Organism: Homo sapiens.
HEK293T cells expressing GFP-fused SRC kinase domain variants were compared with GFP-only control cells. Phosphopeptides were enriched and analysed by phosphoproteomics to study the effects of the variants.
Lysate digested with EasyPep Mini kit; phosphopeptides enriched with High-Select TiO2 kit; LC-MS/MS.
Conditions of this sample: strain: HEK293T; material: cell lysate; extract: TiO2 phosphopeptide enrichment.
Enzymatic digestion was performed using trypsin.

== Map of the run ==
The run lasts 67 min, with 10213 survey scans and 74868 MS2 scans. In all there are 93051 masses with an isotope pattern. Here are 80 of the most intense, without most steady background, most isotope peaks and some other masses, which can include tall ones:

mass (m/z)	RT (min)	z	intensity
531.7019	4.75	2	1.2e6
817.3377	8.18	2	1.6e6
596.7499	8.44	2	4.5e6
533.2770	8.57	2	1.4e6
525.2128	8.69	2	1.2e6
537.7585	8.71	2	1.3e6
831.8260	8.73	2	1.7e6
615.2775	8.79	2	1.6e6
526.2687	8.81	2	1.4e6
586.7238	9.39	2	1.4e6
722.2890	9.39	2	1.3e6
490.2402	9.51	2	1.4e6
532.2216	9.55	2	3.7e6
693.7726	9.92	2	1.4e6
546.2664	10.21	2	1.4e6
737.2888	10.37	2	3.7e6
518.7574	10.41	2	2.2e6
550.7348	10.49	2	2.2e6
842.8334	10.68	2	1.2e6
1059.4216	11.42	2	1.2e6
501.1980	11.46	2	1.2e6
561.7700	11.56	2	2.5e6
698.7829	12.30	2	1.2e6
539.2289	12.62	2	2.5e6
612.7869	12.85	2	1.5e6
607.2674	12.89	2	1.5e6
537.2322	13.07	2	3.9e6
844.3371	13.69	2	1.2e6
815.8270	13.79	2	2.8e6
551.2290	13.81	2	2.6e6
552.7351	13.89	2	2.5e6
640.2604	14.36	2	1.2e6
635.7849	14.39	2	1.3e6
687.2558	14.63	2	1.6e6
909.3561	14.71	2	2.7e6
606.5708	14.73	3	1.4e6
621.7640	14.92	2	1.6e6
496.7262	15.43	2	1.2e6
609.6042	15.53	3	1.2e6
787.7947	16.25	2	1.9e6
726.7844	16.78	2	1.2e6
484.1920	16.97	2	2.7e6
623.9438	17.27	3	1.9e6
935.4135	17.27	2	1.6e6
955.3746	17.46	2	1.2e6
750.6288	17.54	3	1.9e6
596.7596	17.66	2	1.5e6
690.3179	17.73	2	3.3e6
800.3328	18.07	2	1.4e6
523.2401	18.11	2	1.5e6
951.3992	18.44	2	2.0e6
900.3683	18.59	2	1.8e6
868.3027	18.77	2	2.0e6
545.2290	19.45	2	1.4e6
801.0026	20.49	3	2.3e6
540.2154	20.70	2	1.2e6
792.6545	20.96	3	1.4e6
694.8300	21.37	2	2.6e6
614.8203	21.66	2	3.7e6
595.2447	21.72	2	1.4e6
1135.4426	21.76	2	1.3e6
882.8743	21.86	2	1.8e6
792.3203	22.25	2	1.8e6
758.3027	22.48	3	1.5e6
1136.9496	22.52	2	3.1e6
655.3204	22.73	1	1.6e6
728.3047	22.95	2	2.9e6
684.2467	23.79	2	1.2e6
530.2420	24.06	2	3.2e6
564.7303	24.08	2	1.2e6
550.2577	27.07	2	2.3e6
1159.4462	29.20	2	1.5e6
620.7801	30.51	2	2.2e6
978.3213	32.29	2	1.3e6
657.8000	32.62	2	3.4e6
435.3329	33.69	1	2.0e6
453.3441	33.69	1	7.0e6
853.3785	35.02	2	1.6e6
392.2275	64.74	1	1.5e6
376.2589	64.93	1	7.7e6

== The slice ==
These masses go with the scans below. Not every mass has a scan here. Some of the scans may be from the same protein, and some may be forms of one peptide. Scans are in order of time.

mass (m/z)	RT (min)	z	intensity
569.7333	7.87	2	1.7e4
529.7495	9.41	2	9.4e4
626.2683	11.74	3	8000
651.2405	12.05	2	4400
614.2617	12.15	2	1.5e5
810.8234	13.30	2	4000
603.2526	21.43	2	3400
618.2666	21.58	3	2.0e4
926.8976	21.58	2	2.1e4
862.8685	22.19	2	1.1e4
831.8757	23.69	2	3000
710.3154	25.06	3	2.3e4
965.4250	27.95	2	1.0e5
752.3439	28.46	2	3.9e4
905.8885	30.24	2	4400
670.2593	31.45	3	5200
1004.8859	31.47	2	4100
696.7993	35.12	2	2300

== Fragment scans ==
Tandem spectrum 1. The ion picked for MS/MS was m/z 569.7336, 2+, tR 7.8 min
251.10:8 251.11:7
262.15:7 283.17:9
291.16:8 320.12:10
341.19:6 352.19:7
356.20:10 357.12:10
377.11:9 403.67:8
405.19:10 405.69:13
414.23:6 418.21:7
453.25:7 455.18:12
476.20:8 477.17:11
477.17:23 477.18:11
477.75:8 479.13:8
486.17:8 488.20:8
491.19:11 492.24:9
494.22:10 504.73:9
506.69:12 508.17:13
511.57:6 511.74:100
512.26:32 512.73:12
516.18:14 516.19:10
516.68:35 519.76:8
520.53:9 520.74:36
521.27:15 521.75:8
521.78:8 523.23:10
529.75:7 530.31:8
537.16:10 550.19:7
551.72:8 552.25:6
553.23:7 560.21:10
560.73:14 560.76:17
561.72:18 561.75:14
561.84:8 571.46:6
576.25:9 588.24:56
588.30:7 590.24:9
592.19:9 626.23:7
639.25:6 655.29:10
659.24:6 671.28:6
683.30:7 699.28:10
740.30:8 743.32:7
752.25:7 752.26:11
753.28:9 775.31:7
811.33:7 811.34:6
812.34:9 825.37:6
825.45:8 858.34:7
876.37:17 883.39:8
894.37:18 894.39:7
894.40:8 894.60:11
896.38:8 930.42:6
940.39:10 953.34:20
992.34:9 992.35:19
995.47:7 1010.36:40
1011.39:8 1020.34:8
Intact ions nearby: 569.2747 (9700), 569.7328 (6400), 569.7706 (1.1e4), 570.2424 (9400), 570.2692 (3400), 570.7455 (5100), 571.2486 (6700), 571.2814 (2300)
What each peak is:
  491.19 y3 +Y(ph)TK
  588.24 y4 +P
  953.34 y7 +PST(ph)
  477.17 y7 2+
  1010.36 y8 +G
  992.35 b8
  671.28 y5-H3PO4
  352.19 b4-H2O
  453.25 b5-H3PO4
  894.37 b8-H3PO4
  520.74 prec-H3PO4 2+
  560.73 prec-H2O 2+
Interpretation: KGPST(ph)PY(ph)TK
Reliability: fair
Lower-ranked matches: KGPS(ph)TPY(ph)TK - speculative

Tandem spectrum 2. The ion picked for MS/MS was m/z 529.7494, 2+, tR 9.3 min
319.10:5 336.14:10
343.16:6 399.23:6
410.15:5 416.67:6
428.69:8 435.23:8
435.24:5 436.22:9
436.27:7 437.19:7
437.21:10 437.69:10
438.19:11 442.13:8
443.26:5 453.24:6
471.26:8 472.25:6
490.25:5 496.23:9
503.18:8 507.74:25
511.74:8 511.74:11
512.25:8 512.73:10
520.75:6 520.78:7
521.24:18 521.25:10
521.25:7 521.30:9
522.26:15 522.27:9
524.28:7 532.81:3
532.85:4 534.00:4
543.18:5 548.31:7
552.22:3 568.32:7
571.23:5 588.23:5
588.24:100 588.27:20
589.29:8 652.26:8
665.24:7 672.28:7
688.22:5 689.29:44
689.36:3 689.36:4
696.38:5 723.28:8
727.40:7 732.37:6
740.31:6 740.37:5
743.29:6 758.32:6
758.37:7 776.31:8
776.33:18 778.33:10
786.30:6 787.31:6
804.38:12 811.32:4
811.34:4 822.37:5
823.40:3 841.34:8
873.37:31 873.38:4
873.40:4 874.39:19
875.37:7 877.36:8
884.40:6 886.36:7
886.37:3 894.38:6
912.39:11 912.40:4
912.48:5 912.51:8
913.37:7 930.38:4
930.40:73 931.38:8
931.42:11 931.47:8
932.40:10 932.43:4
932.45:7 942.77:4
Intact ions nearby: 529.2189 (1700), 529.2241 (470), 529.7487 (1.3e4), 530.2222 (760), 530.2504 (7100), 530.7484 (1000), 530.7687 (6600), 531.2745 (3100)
What each peak is:
  588.24 y4
  689.29 y5 +T
  776.33 y6 +S
  873.37 y7 +P
  437.19 y7 2+
  930.40 y8 +G
  471.26 b5
  811.34 b7 +PY(ph)
  912.39 b8 +T
  336.14 y5-H2O 2+
  758.32 y6-H2O
  913.37 y8-NH3
  894.38 b8-H2O
  443.26 a5
  884.40 a8
  520.75 prec-H2O 2+
  521.24 prec-NH3 2+
  442.13 internal-TPY(ph)
  543.18 internal-TPY(ph)T
Interpretation: KGPSTPY(ph)TK
Reliability: firm

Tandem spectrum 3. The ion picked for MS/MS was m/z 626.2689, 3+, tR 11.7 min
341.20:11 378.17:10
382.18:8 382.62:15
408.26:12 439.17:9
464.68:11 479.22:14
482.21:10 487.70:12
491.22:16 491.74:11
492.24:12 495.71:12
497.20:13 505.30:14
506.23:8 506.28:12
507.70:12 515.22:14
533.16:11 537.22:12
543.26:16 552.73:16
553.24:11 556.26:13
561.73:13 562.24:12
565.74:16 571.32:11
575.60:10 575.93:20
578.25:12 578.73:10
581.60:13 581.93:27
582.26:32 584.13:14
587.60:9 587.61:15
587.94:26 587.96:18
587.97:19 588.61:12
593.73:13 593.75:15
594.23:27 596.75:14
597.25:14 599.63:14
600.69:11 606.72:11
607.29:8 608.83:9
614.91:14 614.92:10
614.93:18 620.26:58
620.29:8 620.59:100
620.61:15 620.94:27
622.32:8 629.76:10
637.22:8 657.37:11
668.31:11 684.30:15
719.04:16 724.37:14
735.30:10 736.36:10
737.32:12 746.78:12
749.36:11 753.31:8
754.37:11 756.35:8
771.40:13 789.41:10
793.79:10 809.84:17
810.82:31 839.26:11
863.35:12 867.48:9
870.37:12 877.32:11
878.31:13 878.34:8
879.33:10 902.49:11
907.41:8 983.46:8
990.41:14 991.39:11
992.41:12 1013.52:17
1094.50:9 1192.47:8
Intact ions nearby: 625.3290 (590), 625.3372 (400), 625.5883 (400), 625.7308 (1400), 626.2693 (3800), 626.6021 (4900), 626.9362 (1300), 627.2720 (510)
What each peak is:
  668.31 y5
  378.17 y6 2+ +S
  491.74 y8 2+ +LN
  556.26 y9 2+ +E
  810.82 y12 2+ +HEY(ph)
  561.73 b8 2+
  657.37 y6-H3PO4
  737.32 y6-H2O
  771.40 y7-H3PO4
  1013.52 y9-H3PO4
  506.23 b4-NH3
  877.32 b6-H2O
  878.31 b6-NH3
  439.17 b6-H2O 2+
  990.41 b7-H2O
  991.39 b7-NH3
  495.71 b7-H2O 2+
  552.73 b8-H2O 2+
  1192.47 b9-NH3
  596.75 b9-NH3 2+
  620.26 prec-H2O 3+
  620.59 prec-NH3 3+
  492.24 y8 2+ isotope
  597.25 b9-NH3 2+ isotope
Interpretation: QKHEY(ph)ELNST(ph)PDKK
Reliability: fair
Lower-ranked matches: QKHEY(ph)ELNS(ph)TPDKK - speculative

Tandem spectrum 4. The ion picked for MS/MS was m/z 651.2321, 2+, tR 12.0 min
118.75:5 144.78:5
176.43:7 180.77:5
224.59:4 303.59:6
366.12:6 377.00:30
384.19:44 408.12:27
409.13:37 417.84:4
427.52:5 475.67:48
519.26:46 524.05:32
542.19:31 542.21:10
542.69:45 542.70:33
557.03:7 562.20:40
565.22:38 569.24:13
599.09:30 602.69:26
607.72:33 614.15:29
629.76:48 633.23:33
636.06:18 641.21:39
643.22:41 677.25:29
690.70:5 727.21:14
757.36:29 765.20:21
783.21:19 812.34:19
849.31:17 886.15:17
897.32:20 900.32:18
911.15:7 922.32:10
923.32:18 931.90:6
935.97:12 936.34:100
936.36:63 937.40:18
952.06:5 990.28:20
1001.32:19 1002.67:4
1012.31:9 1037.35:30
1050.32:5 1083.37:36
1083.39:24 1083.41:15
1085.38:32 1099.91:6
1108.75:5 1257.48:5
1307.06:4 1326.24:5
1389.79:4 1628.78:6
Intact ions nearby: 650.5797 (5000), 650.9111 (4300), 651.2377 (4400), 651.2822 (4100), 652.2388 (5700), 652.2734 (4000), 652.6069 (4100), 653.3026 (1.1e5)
What each peak is:
  519.26 y5
  849.31 y7 +SY(ph)
  936.34 y8 +S
  1083.39 y9 +M(ox)
  542.19 y9 2+
  607.72 y10 2+ +M
  366.12 b3 +SMM(ox)
  783.21 b6 +SSY(ph)
  1012.31 b9 +SAA
  765.20 b6-H2O
Interpretation: SMM(ox)SSY(ph)SAADR
Reliability: firm

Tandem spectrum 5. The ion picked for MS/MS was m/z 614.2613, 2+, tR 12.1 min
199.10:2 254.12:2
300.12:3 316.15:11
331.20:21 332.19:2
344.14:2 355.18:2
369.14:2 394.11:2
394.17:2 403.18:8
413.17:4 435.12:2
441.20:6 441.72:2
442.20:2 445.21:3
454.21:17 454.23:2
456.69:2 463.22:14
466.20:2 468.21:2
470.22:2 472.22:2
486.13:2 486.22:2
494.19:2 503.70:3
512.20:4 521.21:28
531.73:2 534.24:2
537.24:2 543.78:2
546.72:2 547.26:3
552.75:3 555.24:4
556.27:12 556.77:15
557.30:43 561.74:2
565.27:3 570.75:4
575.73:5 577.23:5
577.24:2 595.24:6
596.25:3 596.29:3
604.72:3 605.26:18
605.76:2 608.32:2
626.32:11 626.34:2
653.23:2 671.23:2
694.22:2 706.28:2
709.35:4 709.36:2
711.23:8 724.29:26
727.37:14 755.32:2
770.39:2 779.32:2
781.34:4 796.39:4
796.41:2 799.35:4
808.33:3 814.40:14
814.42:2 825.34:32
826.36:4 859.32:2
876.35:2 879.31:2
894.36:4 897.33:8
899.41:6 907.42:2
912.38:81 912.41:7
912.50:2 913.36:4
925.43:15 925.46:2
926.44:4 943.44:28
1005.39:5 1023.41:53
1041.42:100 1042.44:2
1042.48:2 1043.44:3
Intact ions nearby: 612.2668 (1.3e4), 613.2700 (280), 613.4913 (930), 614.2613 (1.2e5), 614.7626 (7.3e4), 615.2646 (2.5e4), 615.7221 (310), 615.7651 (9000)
What each peak is:
  331.20 y3 +PSK
  557.30 y5 +PE
  724.29 y6 +S(ph)
  825.34 y7 +T
  413.17 y7 2+
  912.38 y8 +S
  456.69 y8 2+
  1041.42 y9 +E
  521.21 y9 2+
  570.75 y10 2+ +V
  316.15 b3 +SVE
  403.18 b4 +S
  671.23 b6 +TS(ph)
  897.33 b8 +PE
  626.32 y6-H3PO4
  706.28 y6-H2O
  727.37 y7-H3PO4
  814.40 y8-H3PO4
  894.36 y8-H2O
  943.44 y9-H3PO4
  1023.41 y9-H2O
  472.22 y9-H3PO4 2+
  512.20 y9-H2O 2+
  561.74 y10-H2O 2+
  486.22 b5-H2O
  799.35 b8-H3PO4
  879.31 b8-H2O
  565.27 prec-H3PO4 2+
  605.26 prec-H2O 2+
Interpretation: SVESTS(ph)PEPSK
Reliability: firm

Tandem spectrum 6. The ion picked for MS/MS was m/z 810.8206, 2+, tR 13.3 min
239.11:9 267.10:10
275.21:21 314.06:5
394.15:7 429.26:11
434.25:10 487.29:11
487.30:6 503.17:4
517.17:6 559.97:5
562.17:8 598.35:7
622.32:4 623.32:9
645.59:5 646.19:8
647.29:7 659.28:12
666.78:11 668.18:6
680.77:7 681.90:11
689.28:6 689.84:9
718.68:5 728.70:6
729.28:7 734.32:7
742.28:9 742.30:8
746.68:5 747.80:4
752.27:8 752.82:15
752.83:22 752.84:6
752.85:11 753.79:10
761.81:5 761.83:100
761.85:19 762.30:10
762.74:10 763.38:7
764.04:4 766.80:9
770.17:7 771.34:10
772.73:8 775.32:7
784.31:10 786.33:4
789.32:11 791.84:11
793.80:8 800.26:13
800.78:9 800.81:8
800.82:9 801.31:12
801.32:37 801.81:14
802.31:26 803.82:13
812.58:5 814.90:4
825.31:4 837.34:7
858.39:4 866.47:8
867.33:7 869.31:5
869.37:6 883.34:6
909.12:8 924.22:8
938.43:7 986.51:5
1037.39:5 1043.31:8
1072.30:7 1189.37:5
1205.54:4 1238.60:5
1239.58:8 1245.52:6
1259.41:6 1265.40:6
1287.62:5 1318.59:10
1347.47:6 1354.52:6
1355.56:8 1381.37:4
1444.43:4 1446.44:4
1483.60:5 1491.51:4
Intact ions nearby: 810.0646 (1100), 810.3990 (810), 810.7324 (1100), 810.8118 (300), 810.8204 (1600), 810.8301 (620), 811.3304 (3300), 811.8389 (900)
What each peak is:
  275.21 y2 +KK
  487.29 y4 +PD
  869.37 y7 +NS(ph)T
  1354.52 y10 +Y(ph)EL
  1483.60 y11 +E
  742.30 y11 2+
  752.27 b5
  517.17 b7 2+ +NS(ph)
  239.11 a2
  761.83 prec-H3PO4 2+
  801.81 prec-H2O 2+
  802.31 prec-NH3 2+
Interpretation: HEY(ph)ELNS(ph)TPDKK
Reliability: tentative
Lower-ranked matches: HEY(ph)ELNST(ph)PDKK - tentative

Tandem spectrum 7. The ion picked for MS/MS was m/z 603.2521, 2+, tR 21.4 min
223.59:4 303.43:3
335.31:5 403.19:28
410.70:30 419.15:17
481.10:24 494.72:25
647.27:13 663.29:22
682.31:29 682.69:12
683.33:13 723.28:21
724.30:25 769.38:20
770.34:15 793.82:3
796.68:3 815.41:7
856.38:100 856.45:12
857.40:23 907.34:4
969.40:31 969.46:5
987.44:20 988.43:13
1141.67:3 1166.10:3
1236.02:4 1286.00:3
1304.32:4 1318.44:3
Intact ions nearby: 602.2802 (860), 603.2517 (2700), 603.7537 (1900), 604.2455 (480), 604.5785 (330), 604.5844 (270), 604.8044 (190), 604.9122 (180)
What each peak is:
  682.31 y6
  856.38 y8 +SS
  987.44 y9 +M
  969.40 y9-H2O
  419.15 b4-H2O
Interpretation: SMMSSYSAADR
Reliability: good

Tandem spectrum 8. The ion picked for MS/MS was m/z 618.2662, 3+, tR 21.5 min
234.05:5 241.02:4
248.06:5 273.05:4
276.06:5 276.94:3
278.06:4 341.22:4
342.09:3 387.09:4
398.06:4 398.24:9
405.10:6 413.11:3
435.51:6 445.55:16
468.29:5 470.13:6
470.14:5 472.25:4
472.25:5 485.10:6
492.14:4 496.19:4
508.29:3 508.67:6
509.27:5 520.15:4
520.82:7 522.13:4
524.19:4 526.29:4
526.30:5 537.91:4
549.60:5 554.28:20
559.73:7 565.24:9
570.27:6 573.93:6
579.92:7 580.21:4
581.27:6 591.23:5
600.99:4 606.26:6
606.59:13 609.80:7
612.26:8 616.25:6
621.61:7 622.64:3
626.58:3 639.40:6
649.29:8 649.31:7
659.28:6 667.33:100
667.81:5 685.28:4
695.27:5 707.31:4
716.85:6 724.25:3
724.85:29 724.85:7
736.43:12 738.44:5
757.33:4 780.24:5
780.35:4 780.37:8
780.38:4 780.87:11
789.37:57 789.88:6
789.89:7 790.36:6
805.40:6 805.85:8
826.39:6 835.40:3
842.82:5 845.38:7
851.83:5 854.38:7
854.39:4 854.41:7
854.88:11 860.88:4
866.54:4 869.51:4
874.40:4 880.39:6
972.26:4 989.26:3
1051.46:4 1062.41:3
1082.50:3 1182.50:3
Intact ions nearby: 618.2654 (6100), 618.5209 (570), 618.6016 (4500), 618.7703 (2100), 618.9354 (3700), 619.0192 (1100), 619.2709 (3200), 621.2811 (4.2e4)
What each peak is:
  341.22 y3 +PPK
  398.24 y4 +G
  526.30 y5 +Q
  736.43 y7 +PL
  554.28 y9 2+ +Y(ph)K
  667.33 y11 2+ +PE
  724.85 y12 2+ +D
  789.37 y13 2+ +E
  579.92 y14 3+ +C(cam)
  276.06 b2 +DC(cam)
  405.10 b3 +E
  989.26 b7
  509.27 y5-NH3
  609.80 y10-H2O 2+
  780.37 y13-H2O 2+
  780.87 y13-NH3 2+
  860.88 y14-NH3 2+
  387.09 b3-H2O
  612.26 prec-H2O 3+
Interpretation: DC(cam)EDPEY(ph)KPLQGPPK
Reliability: firm

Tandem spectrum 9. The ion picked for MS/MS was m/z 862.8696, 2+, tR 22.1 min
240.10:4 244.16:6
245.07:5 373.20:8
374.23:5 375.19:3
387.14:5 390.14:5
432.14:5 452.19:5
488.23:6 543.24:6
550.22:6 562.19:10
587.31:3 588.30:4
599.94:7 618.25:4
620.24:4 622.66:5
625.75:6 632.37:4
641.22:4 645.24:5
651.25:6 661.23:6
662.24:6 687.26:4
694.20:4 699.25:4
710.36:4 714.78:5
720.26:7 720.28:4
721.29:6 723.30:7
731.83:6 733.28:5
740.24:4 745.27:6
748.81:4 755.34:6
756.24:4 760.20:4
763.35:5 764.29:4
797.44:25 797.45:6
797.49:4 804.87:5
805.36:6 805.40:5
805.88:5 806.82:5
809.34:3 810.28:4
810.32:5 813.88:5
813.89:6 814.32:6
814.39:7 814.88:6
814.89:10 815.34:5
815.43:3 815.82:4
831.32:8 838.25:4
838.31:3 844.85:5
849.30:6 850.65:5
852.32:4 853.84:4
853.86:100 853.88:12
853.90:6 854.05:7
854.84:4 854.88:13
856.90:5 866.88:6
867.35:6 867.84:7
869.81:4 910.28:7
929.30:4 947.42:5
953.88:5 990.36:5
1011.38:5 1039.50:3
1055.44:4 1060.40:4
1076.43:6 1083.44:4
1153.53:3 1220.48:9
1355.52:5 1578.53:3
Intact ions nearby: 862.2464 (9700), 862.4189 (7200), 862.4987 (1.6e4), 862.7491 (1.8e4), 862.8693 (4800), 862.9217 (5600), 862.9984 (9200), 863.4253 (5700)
What each peak is:
  373.20 y3 +PEK
  488.23 y4 +D
  587.31 y5 +V
  797.44 y7 +PI
  641.22 b5
  756.24 b6 +D
  1153.53 y11-H3PO4
  543.24 b5-H3PO4
  910.28 b8-H2O
  1220.48 b11-NH3
  813.88 prec-H3PO4 2+
  853.86 prec-H2O 2+
  814.39 prec-H3PO4 2+ isotope
  814.89 prec-H3PO4 2+ 2nd isotope
Interpretation: ESEKS(ph)DGDPIVDPEK
Reliability: fair
Lower-ranked matches: ES(ph)EKSDGDPIVDPEK - speculative

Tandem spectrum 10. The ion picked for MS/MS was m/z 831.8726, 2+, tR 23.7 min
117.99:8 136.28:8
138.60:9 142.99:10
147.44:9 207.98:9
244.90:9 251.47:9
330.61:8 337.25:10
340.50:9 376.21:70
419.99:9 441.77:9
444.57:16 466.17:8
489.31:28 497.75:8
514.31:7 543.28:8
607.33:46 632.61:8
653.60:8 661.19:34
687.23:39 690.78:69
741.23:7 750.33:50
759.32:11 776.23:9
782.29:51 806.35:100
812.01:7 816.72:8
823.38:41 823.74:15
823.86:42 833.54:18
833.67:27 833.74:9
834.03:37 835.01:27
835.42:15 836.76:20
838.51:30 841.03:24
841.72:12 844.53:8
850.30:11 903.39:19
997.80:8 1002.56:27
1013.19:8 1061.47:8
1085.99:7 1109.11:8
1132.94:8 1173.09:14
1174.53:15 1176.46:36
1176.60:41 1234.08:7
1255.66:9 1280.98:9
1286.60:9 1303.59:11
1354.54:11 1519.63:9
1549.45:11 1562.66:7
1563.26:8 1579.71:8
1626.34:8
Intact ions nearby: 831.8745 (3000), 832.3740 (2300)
What each peak is:
  376.21 y3 +QTK
  489.31 y4 +I
  1002.56 y8
  661.19 b5
Interpretation: S(ph)NYSELREDIQTK
Reliability: fair
Lower-ranked matches: SNYS(ph)ELREDIQTK - speculative

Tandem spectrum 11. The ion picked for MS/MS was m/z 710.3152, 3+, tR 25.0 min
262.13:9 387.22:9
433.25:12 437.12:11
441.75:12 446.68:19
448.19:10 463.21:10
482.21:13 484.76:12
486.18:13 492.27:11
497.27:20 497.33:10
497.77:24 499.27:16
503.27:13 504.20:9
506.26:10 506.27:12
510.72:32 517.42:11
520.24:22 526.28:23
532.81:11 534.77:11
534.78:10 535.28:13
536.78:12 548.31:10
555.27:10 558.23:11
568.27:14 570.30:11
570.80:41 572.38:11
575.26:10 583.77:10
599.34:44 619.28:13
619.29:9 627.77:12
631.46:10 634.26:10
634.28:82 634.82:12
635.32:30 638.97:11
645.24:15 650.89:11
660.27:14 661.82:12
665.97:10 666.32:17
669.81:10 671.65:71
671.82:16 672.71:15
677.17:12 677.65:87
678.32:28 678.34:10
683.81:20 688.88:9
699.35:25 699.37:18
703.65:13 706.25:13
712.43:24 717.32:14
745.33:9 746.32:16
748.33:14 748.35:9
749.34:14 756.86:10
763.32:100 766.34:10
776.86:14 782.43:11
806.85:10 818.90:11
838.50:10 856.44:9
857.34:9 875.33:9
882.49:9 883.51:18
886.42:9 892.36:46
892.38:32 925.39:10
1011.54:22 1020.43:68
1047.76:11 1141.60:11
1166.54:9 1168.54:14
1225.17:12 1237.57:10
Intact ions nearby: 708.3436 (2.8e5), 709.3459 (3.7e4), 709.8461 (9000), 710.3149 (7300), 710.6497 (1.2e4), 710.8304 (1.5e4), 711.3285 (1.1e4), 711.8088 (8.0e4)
What each peak is:
  463.21 y4
  520.24 y5 +G
  634.28 y6 +N
  763.32 y7 +E
  892.36 y8 +E
  446.68 y8 2+
  482.21 y9 2+ +A
  1020.43 y10 +G
  510.72 y10 2+
  599.34 b5
  712.43 b6 +L
  1166.54 b10
  583.77 b10 2+
  1237.57 b11 +A
  619.29 b11 2+
  683.81 b12 2+ +E
  748.33 b13 2+ +E
  875.33 y8-NH3
  660.27 y13-H3PO4 2+
  766.34 y15-H3PO4 2+
  882.49 b8-H3PO4
  441.75 b8-H3PO4 2+
  1011.54 b9-H3PO4
  506.27 b9-H3PO4 2+
  534.78 b10-H3PO4 2+
  575.26 b10-NH3 2+
  570.30 b11-H3PO4 2+
  634.82 b12-H3PO4 2+
  699.35 b13-H3PO4 2+
  925.39 b17-H2O 2+
  677.65 prec-H3PO4 3+
  535.28 b10-H3PO4 2+ isotope
Interpretation: KLEEVLS(ph)TEGAEENGNSDK
Reliability: fair
Lower-ranked matches: KLEEVLST(ph)EGAEENGNSDK - speculative

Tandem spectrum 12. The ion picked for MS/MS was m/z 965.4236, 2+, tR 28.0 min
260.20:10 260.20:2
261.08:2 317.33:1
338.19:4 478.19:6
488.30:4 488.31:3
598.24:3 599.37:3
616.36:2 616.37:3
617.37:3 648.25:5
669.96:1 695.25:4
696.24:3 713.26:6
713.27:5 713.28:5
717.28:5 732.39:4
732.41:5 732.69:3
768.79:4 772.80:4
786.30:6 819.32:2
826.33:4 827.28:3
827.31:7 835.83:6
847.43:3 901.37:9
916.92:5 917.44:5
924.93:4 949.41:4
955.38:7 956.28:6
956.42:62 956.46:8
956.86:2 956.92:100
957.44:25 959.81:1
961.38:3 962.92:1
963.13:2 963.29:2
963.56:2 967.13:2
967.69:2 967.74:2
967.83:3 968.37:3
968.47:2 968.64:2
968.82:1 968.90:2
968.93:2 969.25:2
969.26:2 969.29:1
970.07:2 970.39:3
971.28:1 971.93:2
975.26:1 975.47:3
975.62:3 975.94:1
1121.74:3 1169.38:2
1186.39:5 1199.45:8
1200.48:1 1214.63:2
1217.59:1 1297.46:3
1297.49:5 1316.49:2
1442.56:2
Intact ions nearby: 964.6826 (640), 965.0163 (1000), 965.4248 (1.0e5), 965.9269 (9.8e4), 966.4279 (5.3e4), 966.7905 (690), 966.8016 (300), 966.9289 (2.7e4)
What each peak is:
  260.20 y2 +LK
  488.31 y4 +EV
  616.37 y5 +Q
  975.47 y8 +EDD
  1217.59 y10 +LE
  901.37 y14 2+
  713.26 b5
  826.33 b6 +L
  955.38 b7 +E
  478.19 b7 2+
  1199.45 b9 +ED
  1442.56 b11 +DQ
  786.30 b12 2+ +E
  835.83 b13 2+ +V
  957.44 y8-H2O
  695.25 b5-H2O
  696.24 b5-NH3
  1297.46 b10-NH3
  827.31 b13-NH3 2+
  956.42 prec-H2O 2+
  956.92 prec-NH3 2+
  827.28 internal-PEY(ph)DLE
Interpretation: KPEY(ph)DLEEDDQEVLK
Reliability: firm

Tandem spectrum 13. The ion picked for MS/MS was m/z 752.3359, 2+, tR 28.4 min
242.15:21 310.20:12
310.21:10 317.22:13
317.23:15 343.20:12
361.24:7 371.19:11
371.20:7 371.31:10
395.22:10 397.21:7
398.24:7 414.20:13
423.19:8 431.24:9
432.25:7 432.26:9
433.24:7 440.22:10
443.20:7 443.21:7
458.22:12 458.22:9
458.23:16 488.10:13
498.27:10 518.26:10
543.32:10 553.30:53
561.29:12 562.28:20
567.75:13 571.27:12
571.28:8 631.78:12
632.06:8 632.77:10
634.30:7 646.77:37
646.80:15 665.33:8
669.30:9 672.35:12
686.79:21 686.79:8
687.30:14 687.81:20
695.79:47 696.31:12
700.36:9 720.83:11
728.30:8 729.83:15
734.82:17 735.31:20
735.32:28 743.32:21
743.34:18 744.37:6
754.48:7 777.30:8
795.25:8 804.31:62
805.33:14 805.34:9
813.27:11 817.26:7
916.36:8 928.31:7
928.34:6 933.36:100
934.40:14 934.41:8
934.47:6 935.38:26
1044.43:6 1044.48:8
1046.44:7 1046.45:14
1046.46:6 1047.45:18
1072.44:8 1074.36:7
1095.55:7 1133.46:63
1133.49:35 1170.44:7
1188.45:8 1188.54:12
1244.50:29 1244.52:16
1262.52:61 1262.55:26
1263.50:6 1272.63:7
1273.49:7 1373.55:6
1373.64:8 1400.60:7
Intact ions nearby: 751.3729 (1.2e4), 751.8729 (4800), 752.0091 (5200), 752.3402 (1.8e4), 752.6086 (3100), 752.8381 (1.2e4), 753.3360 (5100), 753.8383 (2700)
What each peak is:
  317.22 y3 +LGK
  432.25 y4 +D
  561.29 y5 +E
  804.31 y6 +Y(ph)
  933.36 y7 +E
  1046.45 y8 +I
  1133.49 y9 +S
  1262.52 y10 +E
  695.79 y11 2+ +Q
  242.15 b2 +LQ
  371.19 b3 +E
  458.22 b4 +S
  700.36 b6 +IE
  1072.44 b8 +Y(ph)E
  1244.50 y10-H2O
  1373.55 y11-NH3
  686.79 y11-H2O 2+
  440.22 b4-H2O
  553.30 b5-H2O
  1170.44 b9-NH3
  343.20 a3
  672.35 a6
  1044.43 a8
  743.32 prec-H2O 2+
  1047.45 y8 isotope
Interpretation: LQESIEY(ph)EDLGK
Reliability: firm

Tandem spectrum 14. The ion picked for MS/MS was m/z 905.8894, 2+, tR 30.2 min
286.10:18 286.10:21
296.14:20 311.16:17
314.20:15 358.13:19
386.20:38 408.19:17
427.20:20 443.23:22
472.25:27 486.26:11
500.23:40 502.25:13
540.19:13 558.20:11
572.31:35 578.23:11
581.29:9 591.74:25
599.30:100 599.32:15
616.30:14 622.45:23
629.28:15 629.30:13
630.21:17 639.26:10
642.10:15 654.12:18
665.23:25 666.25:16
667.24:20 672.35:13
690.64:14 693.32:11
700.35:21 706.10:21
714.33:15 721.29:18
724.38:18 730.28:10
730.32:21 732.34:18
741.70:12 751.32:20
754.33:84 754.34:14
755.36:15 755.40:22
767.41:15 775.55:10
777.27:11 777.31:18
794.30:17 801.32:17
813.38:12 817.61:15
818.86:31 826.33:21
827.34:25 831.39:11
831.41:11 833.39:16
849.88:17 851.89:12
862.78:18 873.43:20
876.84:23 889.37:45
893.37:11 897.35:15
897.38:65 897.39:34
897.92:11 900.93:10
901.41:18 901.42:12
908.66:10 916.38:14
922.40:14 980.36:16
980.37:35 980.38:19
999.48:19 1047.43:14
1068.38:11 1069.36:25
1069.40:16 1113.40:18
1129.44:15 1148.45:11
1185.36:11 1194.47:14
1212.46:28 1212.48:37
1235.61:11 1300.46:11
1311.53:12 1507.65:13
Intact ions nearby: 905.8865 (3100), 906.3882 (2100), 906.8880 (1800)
What each peak is:
  665.23 y4
  980.38 y7 +SVE
  1212.46 y9 +TM
  1311.53 y10 +V
  1507.65 y12 +PV
  754.33 y12 2+
  818.86 y13 2+ +E
  500.23 b5
  599.30 b6 +V
  700.35 b7 +T
  831.39 b8 +M
  730.28 y5-CH4SO
  916.38 y7-CH4SO
  1047.43 y8-CH4SO
  1194.47 y9-H2O
  286.10 b3-H2O
  581.29 b6-H2O
  813.38 b8-H2O
  999.48 b10-H2O
  672.35 a7
  897.38 prec-NH3 2+
Interpretation: SSEPVVTMSVEY(ph)QM(ox)K
Reliability: firm

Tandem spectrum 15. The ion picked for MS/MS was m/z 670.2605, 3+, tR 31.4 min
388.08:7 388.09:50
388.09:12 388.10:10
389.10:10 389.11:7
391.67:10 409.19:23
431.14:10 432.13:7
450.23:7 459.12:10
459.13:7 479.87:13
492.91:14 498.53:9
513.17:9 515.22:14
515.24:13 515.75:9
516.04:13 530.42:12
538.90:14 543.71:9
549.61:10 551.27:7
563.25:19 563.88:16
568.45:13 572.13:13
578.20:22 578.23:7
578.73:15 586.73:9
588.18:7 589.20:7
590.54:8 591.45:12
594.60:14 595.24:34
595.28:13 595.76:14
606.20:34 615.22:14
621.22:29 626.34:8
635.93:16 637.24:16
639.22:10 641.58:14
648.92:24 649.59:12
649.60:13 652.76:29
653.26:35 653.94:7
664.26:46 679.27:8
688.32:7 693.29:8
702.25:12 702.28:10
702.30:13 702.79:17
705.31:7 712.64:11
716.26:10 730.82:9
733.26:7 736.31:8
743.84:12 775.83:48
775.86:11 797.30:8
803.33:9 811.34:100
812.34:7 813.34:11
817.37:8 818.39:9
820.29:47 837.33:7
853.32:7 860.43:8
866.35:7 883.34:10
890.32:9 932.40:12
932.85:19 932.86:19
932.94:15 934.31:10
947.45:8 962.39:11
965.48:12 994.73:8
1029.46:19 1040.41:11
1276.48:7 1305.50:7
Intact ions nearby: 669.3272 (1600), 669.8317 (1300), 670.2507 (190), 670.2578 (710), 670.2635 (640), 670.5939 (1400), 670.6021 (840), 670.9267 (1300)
What each peak is:
  551.27 y4
  688.32 y5 +H
  817.37 y6 +E
  409.19 y6 2+
  932.40 y7 +D
  1029.46 y8 +P
  515.22 y8 2+
  595.24 y9 2+ +C(cam)
  652.76 y10 2+ +D
  702.28 y11 2+ +V
  775.83 y12 2+ +F
  811.34 y13 2+ +A
  932.86 y14 2+ +Y(ph)
  388.09 b3 +SGY(ph)
  459.13 b4 +A
  606.20 b5 +F
  820.29 b7 +VD
  563.25 y9-CH4SO 2+
  586.73 y9-NH3 2+
  693.29 y11-H2O 2+
  588.18 b5-H2O
  431.14 a4
  578.20 a5
  648.92 prec-CH4SO 3+
  664.26 prec-H2O 3+
  736.31 internal-PDEHWA
  653.26 y10 2+ isotope
Interpretation: SGY(ph)AFVDC(cam)PDEHWAM(ox)K
Reliability: firm

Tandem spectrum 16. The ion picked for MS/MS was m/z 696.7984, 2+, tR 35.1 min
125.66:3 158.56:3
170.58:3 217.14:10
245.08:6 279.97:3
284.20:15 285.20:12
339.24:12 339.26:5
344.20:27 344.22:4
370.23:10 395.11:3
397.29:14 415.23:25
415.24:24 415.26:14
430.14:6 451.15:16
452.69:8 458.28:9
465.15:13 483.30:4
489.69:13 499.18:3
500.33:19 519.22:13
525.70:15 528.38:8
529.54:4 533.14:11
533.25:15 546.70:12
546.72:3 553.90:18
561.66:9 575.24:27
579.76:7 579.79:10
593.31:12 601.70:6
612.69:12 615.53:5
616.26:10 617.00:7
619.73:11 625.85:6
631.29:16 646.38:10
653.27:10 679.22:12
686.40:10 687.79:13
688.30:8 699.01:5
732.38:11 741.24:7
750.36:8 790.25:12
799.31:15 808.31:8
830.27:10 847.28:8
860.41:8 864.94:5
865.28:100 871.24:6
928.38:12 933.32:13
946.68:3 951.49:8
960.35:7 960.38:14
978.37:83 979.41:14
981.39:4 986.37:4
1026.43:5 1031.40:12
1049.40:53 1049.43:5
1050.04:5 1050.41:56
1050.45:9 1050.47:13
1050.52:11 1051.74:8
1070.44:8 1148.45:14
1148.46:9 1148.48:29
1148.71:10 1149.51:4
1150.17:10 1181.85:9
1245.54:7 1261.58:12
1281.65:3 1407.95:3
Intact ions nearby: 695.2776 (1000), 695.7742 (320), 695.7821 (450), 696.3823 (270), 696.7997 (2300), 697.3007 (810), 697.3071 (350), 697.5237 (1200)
What each peak is:
  679.22 y4
  865.28 y6 +GE
  978.37 y7 +L
  489.69 y7 2+
  1049.40 y8 +A
  1148.46 y9 +V
  344.20 b3 +MLV
  415.23 b4 +A
  790.25 y5-H2O
  847.28 y6-H2O
  960.35 y7-H2O
  1031.40 y8-H2O
  217.14 a2
  687.79 prec-H2O 2+
  1050.41 y8 isotope
Interpretation: MLVALGEC(cam)Y(ph)EK
Reliability: firm

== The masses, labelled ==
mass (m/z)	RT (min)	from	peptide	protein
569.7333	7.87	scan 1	KGPST(ph)PY(ph)TK (site uncertain)	SMARCC2
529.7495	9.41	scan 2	KGPSTPY(ph)TK	SMARCC2
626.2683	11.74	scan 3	QKHEY(ph)ELNST(ph)PDKK (site uncertain)	TASOR
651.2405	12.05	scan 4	SMM(ox)SSY(ph)SAADR	SON
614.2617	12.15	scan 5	SVESTS(ph)PEPSK	SON
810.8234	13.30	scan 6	HEY(ph)ELNS(ph)TPDKK (site uncertain)	TASOR
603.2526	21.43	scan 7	SMMSSYSAADR	SON
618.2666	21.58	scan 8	DC(cam)EDPEY(ph)KPLQGPPK	CHD8
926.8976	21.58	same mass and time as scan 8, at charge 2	DC(cam)EDPEY(ph)KPLQGPPK	CHD8
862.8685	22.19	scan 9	ESEKS(ph)DGDPIVDPEK (site uncertain)	SMARCC2
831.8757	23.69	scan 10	S(ph)NYSELREDIQTK (site uncertain)	L1RE1
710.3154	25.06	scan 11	KLEEVLS(ph)TEGAEENGNSDK (site uncertain)	PPM1G
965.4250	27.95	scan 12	KPEY(ph)DLEEDDQEVLK	ORC2
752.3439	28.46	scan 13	LQESIEY(ph)EDLGK	GTF2H1
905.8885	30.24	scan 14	SSEPVVTMSVEY(ph)QM(ox)K	SON
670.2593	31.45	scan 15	SGY(ph)AFVDC(cam)PDEHWAM(ox)K	IGF2BP1
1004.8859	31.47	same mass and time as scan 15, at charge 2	SGY(ph)AFVDC(cam)PDEHWAM(ox)K	IGF2BP1
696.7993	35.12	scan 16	MLVALGEC(cam)Y(ph)EK	CDC23

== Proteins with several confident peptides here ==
- Scans 1, 2 and 9: 2 peptides of SWI/SNF complex subunit SMARCC2 (SMARCC2, Q8TAQ2). These scans cover residues 318-326 and 809-823 of its 1214 residues.
- Scans 3 and 6: 2 peptides of Protein TASOR (TASOR, Q9UK61). These scans cover residues 810-823 of its 1670 residues.
- Scans 4, 5, 7 and 14: 3 peptides of Protein SON (SON, P18583). These scans cover residues 259-273, 278-288 and 1091-1101 of its 2426 residues.